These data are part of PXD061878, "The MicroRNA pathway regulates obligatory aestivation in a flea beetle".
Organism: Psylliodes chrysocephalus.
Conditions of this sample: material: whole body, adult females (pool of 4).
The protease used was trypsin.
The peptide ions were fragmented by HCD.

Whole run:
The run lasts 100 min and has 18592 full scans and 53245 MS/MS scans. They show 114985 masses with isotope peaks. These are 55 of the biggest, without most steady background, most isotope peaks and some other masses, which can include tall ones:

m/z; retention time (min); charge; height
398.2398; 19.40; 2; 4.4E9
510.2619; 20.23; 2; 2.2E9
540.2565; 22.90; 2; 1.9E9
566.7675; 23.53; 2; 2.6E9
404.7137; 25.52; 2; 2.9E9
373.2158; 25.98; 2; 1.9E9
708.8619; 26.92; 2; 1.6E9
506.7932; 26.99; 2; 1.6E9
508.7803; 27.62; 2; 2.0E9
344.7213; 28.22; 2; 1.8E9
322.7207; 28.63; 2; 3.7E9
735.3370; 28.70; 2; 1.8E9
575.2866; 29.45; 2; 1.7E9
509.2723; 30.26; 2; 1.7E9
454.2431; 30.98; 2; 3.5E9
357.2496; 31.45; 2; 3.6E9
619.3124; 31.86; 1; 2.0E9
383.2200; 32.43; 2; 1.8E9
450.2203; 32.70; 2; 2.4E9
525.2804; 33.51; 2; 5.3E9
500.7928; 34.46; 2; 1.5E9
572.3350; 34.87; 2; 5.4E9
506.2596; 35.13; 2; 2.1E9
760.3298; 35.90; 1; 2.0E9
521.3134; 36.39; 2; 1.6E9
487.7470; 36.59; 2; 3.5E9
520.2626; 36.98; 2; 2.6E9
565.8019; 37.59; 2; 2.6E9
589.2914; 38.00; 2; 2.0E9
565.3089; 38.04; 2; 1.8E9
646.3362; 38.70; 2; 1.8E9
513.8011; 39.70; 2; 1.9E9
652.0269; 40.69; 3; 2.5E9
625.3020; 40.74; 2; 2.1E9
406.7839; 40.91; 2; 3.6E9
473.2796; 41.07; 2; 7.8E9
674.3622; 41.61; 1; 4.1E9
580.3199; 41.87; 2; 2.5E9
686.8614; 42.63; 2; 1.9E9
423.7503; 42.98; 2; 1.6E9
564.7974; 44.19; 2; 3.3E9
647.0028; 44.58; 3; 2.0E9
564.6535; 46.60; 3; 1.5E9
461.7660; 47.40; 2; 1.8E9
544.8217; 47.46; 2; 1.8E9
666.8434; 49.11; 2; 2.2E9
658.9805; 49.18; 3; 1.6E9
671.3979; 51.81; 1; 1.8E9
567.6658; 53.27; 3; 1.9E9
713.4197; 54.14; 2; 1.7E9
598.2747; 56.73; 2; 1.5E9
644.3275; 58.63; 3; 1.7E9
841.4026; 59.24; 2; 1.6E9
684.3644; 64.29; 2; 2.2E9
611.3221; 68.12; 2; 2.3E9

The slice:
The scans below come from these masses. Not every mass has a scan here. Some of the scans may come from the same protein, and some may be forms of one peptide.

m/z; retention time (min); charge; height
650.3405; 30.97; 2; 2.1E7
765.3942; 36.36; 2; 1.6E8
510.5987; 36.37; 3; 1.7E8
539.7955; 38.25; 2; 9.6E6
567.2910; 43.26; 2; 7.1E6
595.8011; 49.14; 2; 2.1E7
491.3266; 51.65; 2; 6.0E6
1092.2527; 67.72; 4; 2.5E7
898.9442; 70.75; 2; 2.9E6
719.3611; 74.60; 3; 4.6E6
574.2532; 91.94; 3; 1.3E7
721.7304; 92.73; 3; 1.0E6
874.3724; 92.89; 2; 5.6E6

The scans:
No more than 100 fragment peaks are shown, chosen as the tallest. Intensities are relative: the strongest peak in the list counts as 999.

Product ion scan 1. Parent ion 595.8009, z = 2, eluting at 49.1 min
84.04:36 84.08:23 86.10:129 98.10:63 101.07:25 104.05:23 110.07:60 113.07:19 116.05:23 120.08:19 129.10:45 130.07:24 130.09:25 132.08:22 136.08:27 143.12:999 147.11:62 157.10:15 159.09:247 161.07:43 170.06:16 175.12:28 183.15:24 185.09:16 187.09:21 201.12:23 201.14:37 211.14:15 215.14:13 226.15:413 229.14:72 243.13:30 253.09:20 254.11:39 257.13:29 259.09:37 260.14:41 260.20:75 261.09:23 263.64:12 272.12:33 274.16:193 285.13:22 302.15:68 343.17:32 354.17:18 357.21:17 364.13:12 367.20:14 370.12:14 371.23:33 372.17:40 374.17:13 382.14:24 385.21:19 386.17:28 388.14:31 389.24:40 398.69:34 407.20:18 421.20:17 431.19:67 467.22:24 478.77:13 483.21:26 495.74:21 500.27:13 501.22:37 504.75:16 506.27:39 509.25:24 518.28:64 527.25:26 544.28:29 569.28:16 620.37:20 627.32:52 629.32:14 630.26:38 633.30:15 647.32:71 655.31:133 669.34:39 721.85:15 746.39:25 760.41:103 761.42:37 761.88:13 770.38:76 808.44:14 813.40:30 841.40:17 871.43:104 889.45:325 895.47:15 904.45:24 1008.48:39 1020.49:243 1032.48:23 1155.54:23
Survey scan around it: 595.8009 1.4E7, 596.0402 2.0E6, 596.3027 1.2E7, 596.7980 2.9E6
Best candidate: [Carbamidomethyl]-IMELEEELK
Certainty: 85%
Source protein: Tropomyosin (PSYICH_LOCUS13360, A0A9P0GL25)
Annotation: y1 147.11, y2 260.20, y3 389.24, y4 518.28, y5 647.32, y6 760.41, y7 889.45, y8 1020.49, b2 302.15, b3 431.19, b4 544.28, y1-18 129.10, y1-17 130.09, y3-18 371.23, y4-18 500.27, y5-18 629.32, y7-18 871.43, b5-18 655.31, a1 143.12, a2 274.16, internal-EL-28 215.14, internal-EL 243.13, internal-EE 259.09, internal-ME 261.09, internal-ELE-18 354.17, internal-EEE-18 370.12, internal-ELE 372.17, internal-MEL 374.17, internal-EEE 388.14, internal-ELEE 501.22, Imm-E-18 84.04, Imm-K-17 84.08, Imm-L/I 86.10, Imm-M 104.05

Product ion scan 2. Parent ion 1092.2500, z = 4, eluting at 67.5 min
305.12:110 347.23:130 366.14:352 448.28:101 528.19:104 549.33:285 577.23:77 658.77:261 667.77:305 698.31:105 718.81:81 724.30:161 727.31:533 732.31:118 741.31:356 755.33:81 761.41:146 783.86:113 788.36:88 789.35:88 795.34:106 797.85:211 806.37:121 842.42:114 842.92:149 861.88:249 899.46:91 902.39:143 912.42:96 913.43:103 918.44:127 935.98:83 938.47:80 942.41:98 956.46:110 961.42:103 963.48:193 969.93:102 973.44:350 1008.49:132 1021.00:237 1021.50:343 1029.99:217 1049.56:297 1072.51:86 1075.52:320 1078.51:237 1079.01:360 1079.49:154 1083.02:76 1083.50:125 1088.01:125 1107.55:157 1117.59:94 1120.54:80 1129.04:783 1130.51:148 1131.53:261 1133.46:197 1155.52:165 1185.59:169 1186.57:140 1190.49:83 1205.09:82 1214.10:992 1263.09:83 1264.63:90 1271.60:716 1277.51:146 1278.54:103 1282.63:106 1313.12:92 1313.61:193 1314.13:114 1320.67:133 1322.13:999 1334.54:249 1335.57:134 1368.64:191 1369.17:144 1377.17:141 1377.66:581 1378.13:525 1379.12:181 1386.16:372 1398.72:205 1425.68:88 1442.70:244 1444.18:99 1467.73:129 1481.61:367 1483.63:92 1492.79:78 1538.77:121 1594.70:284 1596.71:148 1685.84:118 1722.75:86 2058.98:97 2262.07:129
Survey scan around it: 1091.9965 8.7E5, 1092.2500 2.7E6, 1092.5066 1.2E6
Best candidate: unknown

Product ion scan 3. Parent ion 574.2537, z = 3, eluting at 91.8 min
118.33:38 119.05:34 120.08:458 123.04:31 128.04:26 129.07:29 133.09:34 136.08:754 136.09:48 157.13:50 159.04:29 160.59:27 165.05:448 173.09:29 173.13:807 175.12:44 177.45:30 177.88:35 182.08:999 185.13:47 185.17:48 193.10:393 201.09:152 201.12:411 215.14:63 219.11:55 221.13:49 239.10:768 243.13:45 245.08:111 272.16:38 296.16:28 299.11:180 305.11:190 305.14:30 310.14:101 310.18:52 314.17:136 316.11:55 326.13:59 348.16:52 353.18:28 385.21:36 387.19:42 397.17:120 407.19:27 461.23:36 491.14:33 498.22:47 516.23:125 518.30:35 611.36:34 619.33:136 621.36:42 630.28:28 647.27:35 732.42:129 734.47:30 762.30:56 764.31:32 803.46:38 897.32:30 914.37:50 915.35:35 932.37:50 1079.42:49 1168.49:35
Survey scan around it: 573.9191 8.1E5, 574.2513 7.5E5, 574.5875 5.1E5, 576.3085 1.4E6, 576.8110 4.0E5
Best candidate: SLADEMDSTFAELAGY with an M+1 precursor
Certainty: 99%
Source protein: Tropomyosin (PSYICH_LOCUS13360, A0A9P0GL25)
Annotation: y1 182.08, y2 239.10, y3 310.14, b2 201.12, b3 272.16, b4 387.19, b5 516.23, b6 647.27, b7 762.30, b11 1168.49, b5-18 498.22, b9-18 932.37, a2 173.13, internal-AG 129.07, internal-LA-28 157.13, internal-AE-28 173.09, internal-LA 185.13, internal-AE 201.09, internal-EL-28 215.14, internal-FA 219.11, internal-EL 243.13, internal-DE 245.08, internal-AEL-18 296.16, internal-AEL 314.17, internal-ADE 316.11, internal-FAE 348.16, internal-AELA 385.21, internal-DEMD 491.14, Imm-F 120.08, Imm-Y 136.08

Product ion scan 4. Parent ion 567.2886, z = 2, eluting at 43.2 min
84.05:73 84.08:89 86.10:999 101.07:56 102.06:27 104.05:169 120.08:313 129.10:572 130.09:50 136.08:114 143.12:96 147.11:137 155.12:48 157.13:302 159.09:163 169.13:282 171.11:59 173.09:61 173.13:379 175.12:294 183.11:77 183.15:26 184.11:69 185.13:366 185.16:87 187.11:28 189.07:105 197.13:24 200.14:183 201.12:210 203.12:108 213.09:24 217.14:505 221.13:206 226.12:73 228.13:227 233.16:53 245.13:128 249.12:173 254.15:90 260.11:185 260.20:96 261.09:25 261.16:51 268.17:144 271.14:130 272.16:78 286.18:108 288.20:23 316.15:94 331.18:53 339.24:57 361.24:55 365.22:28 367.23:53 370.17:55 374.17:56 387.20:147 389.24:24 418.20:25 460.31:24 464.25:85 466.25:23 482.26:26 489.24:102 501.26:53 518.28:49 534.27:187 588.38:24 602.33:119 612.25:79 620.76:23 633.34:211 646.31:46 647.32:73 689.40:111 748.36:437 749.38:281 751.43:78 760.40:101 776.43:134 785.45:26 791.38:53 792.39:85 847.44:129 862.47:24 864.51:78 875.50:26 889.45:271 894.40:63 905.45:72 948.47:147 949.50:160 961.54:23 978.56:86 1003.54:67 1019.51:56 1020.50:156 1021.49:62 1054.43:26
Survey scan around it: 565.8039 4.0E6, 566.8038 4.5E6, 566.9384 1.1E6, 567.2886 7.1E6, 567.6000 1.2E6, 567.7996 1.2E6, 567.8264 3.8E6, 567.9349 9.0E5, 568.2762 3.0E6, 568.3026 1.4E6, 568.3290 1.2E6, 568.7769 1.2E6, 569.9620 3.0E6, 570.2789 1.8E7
Against scan 1, the neutral mass is about 57.02 Da lighter. Recurring here: scan 1's y1, y2, y3, y4, y5, y6, y7 and y8. Shifted by that mass: scan 1's b2 to 245.13, b3 to 374.17.
Best candidate: IMELEEELK
Certainty: 90%
Source protein: Tropomyosin (PSYICH_LOCUS13360, A0A9P0GL25)
Annotation: y1 147.11, y2 260.20, y3 389.24, y4 518.28, y5 647.32, y6 760.40, y7 889.45, y8 1020.50, b2 245.13, b3 374.17, y1-18 129.10, y1-17 130.09, y4-17 501.26, a2 217.14, Imm-E-18 84.05, Imm-K-17 84.08, Imm-L/I 86.10, Imm-E 102.06, Imm-M 104.05
Another precursor seems to contribute: LATVDVFPDR (2+), giving y1 175.12, b2 185.13, b3 286.18, y3 387.20, y4 534.27, y5 633.34, y6 748.36, y8 948.47, y9 1019.51

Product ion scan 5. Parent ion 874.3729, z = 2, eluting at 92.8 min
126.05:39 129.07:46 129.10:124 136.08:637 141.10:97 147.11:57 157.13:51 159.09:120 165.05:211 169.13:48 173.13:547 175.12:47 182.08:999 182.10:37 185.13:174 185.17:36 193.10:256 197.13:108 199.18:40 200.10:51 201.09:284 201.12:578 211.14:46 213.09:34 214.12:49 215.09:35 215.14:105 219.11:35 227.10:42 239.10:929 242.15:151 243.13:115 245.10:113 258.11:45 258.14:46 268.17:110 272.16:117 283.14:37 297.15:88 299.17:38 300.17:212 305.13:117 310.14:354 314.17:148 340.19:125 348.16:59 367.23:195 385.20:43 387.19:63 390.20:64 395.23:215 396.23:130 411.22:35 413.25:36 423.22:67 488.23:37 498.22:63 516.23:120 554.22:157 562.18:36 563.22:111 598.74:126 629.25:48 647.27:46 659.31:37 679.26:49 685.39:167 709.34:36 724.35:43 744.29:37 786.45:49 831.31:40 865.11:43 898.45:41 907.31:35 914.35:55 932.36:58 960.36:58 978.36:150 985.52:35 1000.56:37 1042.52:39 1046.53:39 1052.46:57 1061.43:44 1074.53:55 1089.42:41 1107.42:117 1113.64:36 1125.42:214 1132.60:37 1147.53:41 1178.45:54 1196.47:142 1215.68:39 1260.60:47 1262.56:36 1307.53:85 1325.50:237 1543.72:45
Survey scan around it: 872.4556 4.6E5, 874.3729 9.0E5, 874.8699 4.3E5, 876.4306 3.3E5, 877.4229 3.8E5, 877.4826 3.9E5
Best candidate: SLADEMDST[Formyl]FAELAGY
Certainty: 50%
Could also be: SLADEMDS[Formyl]TFAELAGY (prob. 40%)
The doubt is over which residue is modified.
Source protein: Tropomyosin (PSYICH_LOCUS13360, A0A9P0GL25)
Annotation for the leading candidate: y1 182.08, y2 239.10, y3 310.14, y4 423.22, b2 201.12, b3 272.16, b4 387.19, b5 516.23, b6 647.27, b9 978.36, b10 1125.42, b11 1196.47, b12 1325.50, b5-18 498.22, b6-18 629.25, b7-18 744.29, b8-18 831.31, b9-18 960.36, b10-18 1107.42, b11-18 1178.45, b12-18 1307.53, a2 173.13, a5 488.23, internal-AG 129.07, internal-LA-28 157.13, internal-LA 185.13, internal-AE 201.09, internal-EL-28 215.14, internal-FA 219.11, internal-LAG 242.15, internal-EL 243.13, internal-AEL 314.17, internal-T[Formyl]FA 348.16, Imm-Y 136.08

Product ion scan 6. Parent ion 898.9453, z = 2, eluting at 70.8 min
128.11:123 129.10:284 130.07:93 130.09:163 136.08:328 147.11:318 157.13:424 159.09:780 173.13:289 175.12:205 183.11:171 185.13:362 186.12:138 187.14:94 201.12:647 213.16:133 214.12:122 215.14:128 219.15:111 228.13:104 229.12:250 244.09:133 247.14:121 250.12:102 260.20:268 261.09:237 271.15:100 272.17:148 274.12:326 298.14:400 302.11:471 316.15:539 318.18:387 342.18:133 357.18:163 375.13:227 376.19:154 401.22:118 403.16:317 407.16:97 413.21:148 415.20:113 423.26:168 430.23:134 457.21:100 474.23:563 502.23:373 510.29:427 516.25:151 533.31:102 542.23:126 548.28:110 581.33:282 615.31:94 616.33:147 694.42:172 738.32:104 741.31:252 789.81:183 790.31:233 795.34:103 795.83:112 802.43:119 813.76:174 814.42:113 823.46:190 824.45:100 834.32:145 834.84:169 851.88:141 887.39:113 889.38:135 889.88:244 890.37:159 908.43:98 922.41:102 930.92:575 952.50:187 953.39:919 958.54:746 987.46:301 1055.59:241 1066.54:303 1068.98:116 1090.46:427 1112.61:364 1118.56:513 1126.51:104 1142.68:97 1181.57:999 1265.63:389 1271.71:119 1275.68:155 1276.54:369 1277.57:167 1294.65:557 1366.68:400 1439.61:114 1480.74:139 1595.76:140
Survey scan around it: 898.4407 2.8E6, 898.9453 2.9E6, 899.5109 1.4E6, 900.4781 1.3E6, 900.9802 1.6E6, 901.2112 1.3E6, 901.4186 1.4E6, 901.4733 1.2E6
Best candidate: VTDWIDNEELASYLK with an M+1 precursor
Certainty: 99%
Source protein: Venom dipeptidyl peptidase 4 (PSYICH_LOCUS9167, A0A9P0GFI0)
Annotation: y1 147.11, y2 260.20, y3 423.26, y4 510.29, y5 581.33, y6 694.42, y7 823.46, y8 952.50, y9 1066.54, y10 1181.57, y11 1294.65, y12 1480.74, y13 1595.76, b2 201.12, b3 316.15, b4 502.23, b5 615.31, y1-18 129.10, y1-17 130.09, b2-18 183.11, b3-18 298.14, a2 173.13, a4 474.23, internal-TDW 403.16, internal-DWI 415.20, internal-TDWI 516.25, Imm-Y 136.08, Imm-W 159.09

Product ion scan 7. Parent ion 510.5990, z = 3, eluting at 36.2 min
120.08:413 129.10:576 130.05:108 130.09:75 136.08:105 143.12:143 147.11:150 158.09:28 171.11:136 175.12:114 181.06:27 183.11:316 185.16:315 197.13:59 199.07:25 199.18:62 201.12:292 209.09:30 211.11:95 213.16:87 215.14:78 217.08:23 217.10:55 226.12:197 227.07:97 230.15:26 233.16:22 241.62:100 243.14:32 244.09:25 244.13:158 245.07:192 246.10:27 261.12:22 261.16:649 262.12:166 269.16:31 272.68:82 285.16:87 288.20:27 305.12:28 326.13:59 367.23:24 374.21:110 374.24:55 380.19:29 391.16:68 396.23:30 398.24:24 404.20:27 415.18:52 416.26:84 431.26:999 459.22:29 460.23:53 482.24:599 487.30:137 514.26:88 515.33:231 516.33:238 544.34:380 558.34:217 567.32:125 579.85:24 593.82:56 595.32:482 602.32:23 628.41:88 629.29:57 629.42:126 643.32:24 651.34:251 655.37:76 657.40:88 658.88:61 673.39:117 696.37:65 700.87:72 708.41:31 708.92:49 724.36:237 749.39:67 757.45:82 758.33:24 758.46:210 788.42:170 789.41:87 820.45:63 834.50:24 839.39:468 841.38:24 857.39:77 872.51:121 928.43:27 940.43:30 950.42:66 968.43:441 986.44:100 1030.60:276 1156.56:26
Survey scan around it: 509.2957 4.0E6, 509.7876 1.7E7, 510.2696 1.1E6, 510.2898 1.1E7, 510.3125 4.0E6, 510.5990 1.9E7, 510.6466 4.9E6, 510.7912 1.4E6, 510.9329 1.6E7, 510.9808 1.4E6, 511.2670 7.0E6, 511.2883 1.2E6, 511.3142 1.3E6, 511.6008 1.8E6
Best candidate: EVDRLEDELGINK
Certainty: 99%
Source protein: Tropomyosin (PSYICH_LOCUS13360, A0A9P0GL25)
Annotation: y1 147.11, y2 261.16, y3 374.24, y4 431.26, y5 544.34, y5^2 272.68, y6 673.39, y7 788.42, y8^2 459.22, y10^2 593.82, y11^2 651.34, y12^2 700.87, b7 857.39, b8 986.44, b10 1156.56, y1-18 129.10, y1-17 130.09, y2-17 244.13, y6-18 655.37, b2-18 211.11, b3-18 326.13, b4-18 482.24, b4-18^2 241.62, b5-18 595.32, b6-18 724.36, b7-18 839.39, b8-18 968.43, a2 201.12, internal-LG-28 143.12, internal-LG 171.11, internal-GIN 285.16, internal-LGIN 398.24, internal-DELG 415.18, internal-DRLE 514.26
Another precursor seems to contribute: FNEIVQLR (2+), giving y1 175.12, b2 262.12, y2 288.20, b3 391.16, y3 416.26, y4 515.33, y5 628.41, y6 757.45

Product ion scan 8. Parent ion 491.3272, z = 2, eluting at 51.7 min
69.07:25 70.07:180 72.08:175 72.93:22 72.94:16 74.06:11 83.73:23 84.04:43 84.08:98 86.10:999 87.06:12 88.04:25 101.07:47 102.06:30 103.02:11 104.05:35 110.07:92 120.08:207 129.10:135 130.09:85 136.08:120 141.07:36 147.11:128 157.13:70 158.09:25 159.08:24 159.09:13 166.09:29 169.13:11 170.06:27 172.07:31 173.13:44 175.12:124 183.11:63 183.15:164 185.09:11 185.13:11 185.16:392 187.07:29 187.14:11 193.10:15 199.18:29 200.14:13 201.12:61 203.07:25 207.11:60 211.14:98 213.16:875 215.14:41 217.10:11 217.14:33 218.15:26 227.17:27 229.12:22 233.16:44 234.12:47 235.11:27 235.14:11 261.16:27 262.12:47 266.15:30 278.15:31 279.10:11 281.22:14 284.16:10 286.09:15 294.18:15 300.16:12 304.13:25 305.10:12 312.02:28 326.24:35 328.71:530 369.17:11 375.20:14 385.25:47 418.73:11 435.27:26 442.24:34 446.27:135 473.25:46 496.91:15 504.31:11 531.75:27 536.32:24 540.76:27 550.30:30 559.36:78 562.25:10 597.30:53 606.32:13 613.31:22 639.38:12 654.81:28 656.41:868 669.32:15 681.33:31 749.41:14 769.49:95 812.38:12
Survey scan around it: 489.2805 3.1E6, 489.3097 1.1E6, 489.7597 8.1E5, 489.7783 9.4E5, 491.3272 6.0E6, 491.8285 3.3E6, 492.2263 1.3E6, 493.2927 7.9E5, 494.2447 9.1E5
Best candidate: VLIPIASIR
Certainty: 98%
Source protein: phosphatidylinositol-3,5-bisphosphate 3-phosphatase (PSYICH_LOCUS12983, A0A9P0GJM3)
Annotation: y1 175.12, y4 446.27, y5 559.36, y6 656.41, y6^2 328.71, y7 769.49, y7^2 385.25, b2 213.16, b3 326.24, y1-17 158.09, y6-17 639.38, a2 185.16, internal-AS-18 141.07, internal-IA-28 157.13, internal-AS 159.08, internal-SI-28 173.13, internal-SI-18 183.11, internal-IP-28 183.15, internal-IA 185.13, internal-LI-28 199.18, internal-SI 201.12, internal-IP 211.14, internal-LI 227.17, Imm-P 70.07, Imm-V 72.08, Imm-L/I 86.10

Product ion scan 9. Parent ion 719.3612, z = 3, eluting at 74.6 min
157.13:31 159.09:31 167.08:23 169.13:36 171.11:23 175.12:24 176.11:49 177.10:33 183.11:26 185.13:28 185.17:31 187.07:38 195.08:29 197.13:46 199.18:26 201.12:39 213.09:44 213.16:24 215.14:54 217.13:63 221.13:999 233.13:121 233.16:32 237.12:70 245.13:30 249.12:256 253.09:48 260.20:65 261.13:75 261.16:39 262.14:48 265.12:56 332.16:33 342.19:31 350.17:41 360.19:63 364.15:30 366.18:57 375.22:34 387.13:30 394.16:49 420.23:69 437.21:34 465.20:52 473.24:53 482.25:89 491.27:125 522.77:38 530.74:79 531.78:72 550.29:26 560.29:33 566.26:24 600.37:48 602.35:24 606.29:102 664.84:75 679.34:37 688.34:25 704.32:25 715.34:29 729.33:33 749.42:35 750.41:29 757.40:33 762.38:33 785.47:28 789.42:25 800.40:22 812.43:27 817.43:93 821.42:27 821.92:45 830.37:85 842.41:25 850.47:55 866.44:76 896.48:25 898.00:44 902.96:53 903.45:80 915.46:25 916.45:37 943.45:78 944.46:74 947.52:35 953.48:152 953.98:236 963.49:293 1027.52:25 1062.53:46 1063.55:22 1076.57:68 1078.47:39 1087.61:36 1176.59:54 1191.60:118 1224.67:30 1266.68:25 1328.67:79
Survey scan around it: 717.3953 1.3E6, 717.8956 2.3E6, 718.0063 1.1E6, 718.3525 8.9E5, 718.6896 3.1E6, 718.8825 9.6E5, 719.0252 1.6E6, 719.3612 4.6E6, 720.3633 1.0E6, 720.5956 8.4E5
Best candidate: YPMLVNVYGGPDTFQVIDK
Certainty: 90%
Source protein: Venom dipeptidyl peptidase 4 (PSYICH_LOCUS9167, A0A9P0GFI0)
Annotation: y2 262.14, y3 375.22, y5 602.35, y6 749.42, y7 850.47, y9 1062.53, y9^2 531.78, y10^2 560.29, y11 1176.59, b2 261.13, b7 817.43, b11 1191.60, y9-18^2 522.77, b7-17 800.40, a2 233.13

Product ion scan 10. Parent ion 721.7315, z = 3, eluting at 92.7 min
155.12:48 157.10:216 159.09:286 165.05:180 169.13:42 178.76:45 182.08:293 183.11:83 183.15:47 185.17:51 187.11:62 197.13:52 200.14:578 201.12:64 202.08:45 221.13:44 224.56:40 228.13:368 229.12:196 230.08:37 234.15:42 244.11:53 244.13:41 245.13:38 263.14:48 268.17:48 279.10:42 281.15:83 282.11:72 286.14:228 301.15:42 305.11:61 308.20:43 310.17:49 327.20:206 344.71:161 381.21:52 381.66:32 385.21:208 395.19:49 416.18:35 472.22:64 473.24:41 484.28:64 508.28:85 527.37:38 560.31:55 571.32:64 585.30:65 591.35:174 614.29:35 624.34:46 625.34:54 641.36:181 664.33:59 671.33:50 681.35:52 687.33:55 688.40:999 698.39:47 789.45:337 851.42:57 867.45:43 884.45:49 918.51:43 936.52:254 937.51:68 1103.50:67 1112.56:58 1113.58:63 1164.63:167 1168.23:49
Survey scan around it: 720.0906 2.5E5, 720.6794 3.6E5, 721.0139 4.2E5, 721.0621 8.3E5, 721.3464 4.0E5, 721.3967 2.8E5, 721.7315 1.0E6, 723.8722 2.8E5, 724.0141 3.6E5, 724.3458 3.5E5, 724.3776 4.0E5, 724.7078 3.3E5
Best candidate: NLVSNIGWLDLFTPPIFSK with an M+2 precursor
Certainty: 99%
Source protein: Venom dipeptidyl peptidase 4 (PSYICH_LOCUS9167, A0A9P0GFI0)
Annotation: y2 234.15, y3 381.21, y5 591.35, y6 688.40, y6^2 344.71, y7 789.45, y8 936.52, y10 1164.63, b2 228.13, b3 327.20, b6 641.36, b7 698.39, y8-18 918.51, b3-17 310.17, b7-17 681.35, a2 200.14, internal-VS 187.11, internal-LD-28 201.12, internal-SN 202.08, internal-LD 229.12, internal-GW 244.11, internal-PPI 308.20, internal-GWLD 472.22, Imm-W 159.09

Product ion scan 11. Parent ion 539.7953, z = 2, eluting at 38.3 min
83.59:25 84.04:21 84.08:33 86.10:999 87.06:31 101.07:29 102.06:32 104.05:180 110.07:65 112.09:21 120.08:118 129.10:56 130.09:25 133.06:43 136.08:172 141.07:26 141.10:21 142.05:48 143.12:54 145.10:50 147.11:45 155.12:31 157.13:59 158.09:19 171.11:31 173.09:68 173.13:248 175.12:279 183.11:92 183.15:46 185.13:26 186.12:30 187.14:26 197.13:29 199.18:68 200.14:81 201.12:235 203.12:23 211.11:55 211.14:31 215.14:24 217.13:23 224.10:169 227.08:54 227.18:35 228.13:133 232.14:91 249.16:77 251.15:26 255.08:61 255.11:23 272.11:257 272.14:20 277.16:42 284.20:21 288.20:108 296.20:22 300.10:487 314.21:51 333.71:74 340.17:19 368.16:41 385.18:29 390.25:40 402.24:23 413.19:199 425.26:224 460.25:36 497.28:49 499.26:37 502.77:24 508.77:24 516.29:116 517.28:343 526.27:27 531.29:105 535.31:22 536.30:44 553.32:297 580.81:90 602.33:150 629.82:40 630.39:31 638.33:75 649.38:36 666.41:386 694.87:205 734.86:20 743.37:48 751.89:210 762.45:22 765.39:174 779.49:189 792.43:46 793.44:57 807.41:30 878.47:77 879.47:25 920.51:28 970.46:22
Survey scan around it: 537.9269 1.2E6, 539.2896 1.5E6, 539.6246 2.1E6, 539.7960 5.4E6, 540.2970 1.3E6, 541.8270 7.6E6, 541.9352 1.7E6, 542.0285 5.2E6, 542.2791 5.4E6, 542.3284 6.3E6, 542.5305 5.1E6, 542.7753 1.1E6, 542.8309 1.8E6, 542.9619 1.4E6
Best candidate: SIIYAAIDGR
Certainty: 90%
Source protein: Venom dipeptidyl peptidase 4 (PSYICH_LOCUS9167, A0A9P0GFI0)
Annotation: y1 175.12, y2 232.14, y4 460.25, y5 531.29, y6 602.33, y7 765.39, y8 878.47, b2 201.12, b3 314.21, y1-17 158.09, b2-18 183.11, b3-18 296.20, a2 173.13, Imm-L/I 86.10, Imm-R-17 112.09, Imm-Y 136.08

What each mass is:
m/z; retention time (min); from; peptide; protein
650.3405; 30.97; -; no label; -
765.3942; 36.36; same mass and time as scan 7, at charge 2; EVDRLEDELGINK; Tropomyosin (A0A9P0GL25)
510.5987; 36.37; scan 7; EVDRLEDELGINK; Tropomyosin (A0A9P0GL25)
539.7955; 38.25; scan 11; SIIYAAIDGR; Venom dipeptidyl peptidase 4 (A0A9P0GFI0)
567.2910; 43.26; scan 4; IMELEEELK; Tropomyosin (A0A9P0GL25)
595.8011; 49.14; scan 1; [Carbamidomethyl]-IMELEEELK; Tropomyosin (A0A9P0GL25)
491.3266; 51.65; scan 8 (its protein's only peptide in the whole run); VLIPIASIR; phosphatidylinositol-3,5-bisphosphate 3-phosphatase (A0A9P0GJM3) (rests on one peptide)
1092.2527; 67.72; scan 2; no label; -
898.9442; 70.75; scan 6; VTDWIDNEELASYLK with an M+1 precursor; Venom dipeptidyl peptidase 4 (A0A9P0GFI0)
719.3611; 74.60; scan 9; YPMLVNVYGGPDTFQVIDK; Venom dipeptidyl peptidase 4 (A0A9P0GFI0)
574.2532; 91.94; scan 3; SLADEMDSTFAELAGY with an M+1 precursor; Tropomyosin (A0A9P0GL25)
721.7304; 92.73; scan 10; NLVSNIGWLDLFTPPIFSK with an M+2 precursor; Venom dipeptidyl peptidase 4 (A0A9P0GFI0)
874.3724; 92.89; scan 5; SLADEMDST[Formyl]FAELAGY (site uncertain); Tropomyosin (A0A9P0GL25)

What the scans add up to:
- Scans 1, 3, 4, 5 and 7: 3 peptides of Tropomyosin (PSYICH_LOCUS13360, A0A9P0GL25). These scans cover residues 190-198, 252-264 and 269-284 of its 284 residues.
- Scans 6, 9, 10 and 11: 4 peptides of Venom dipeptidyl peptidase 4 (PSYICH_LOCUS9167, A0A9P0GFI0). These scans cover residues 373-391, 527-541, 579-597 and 611-620 of its 807 residues.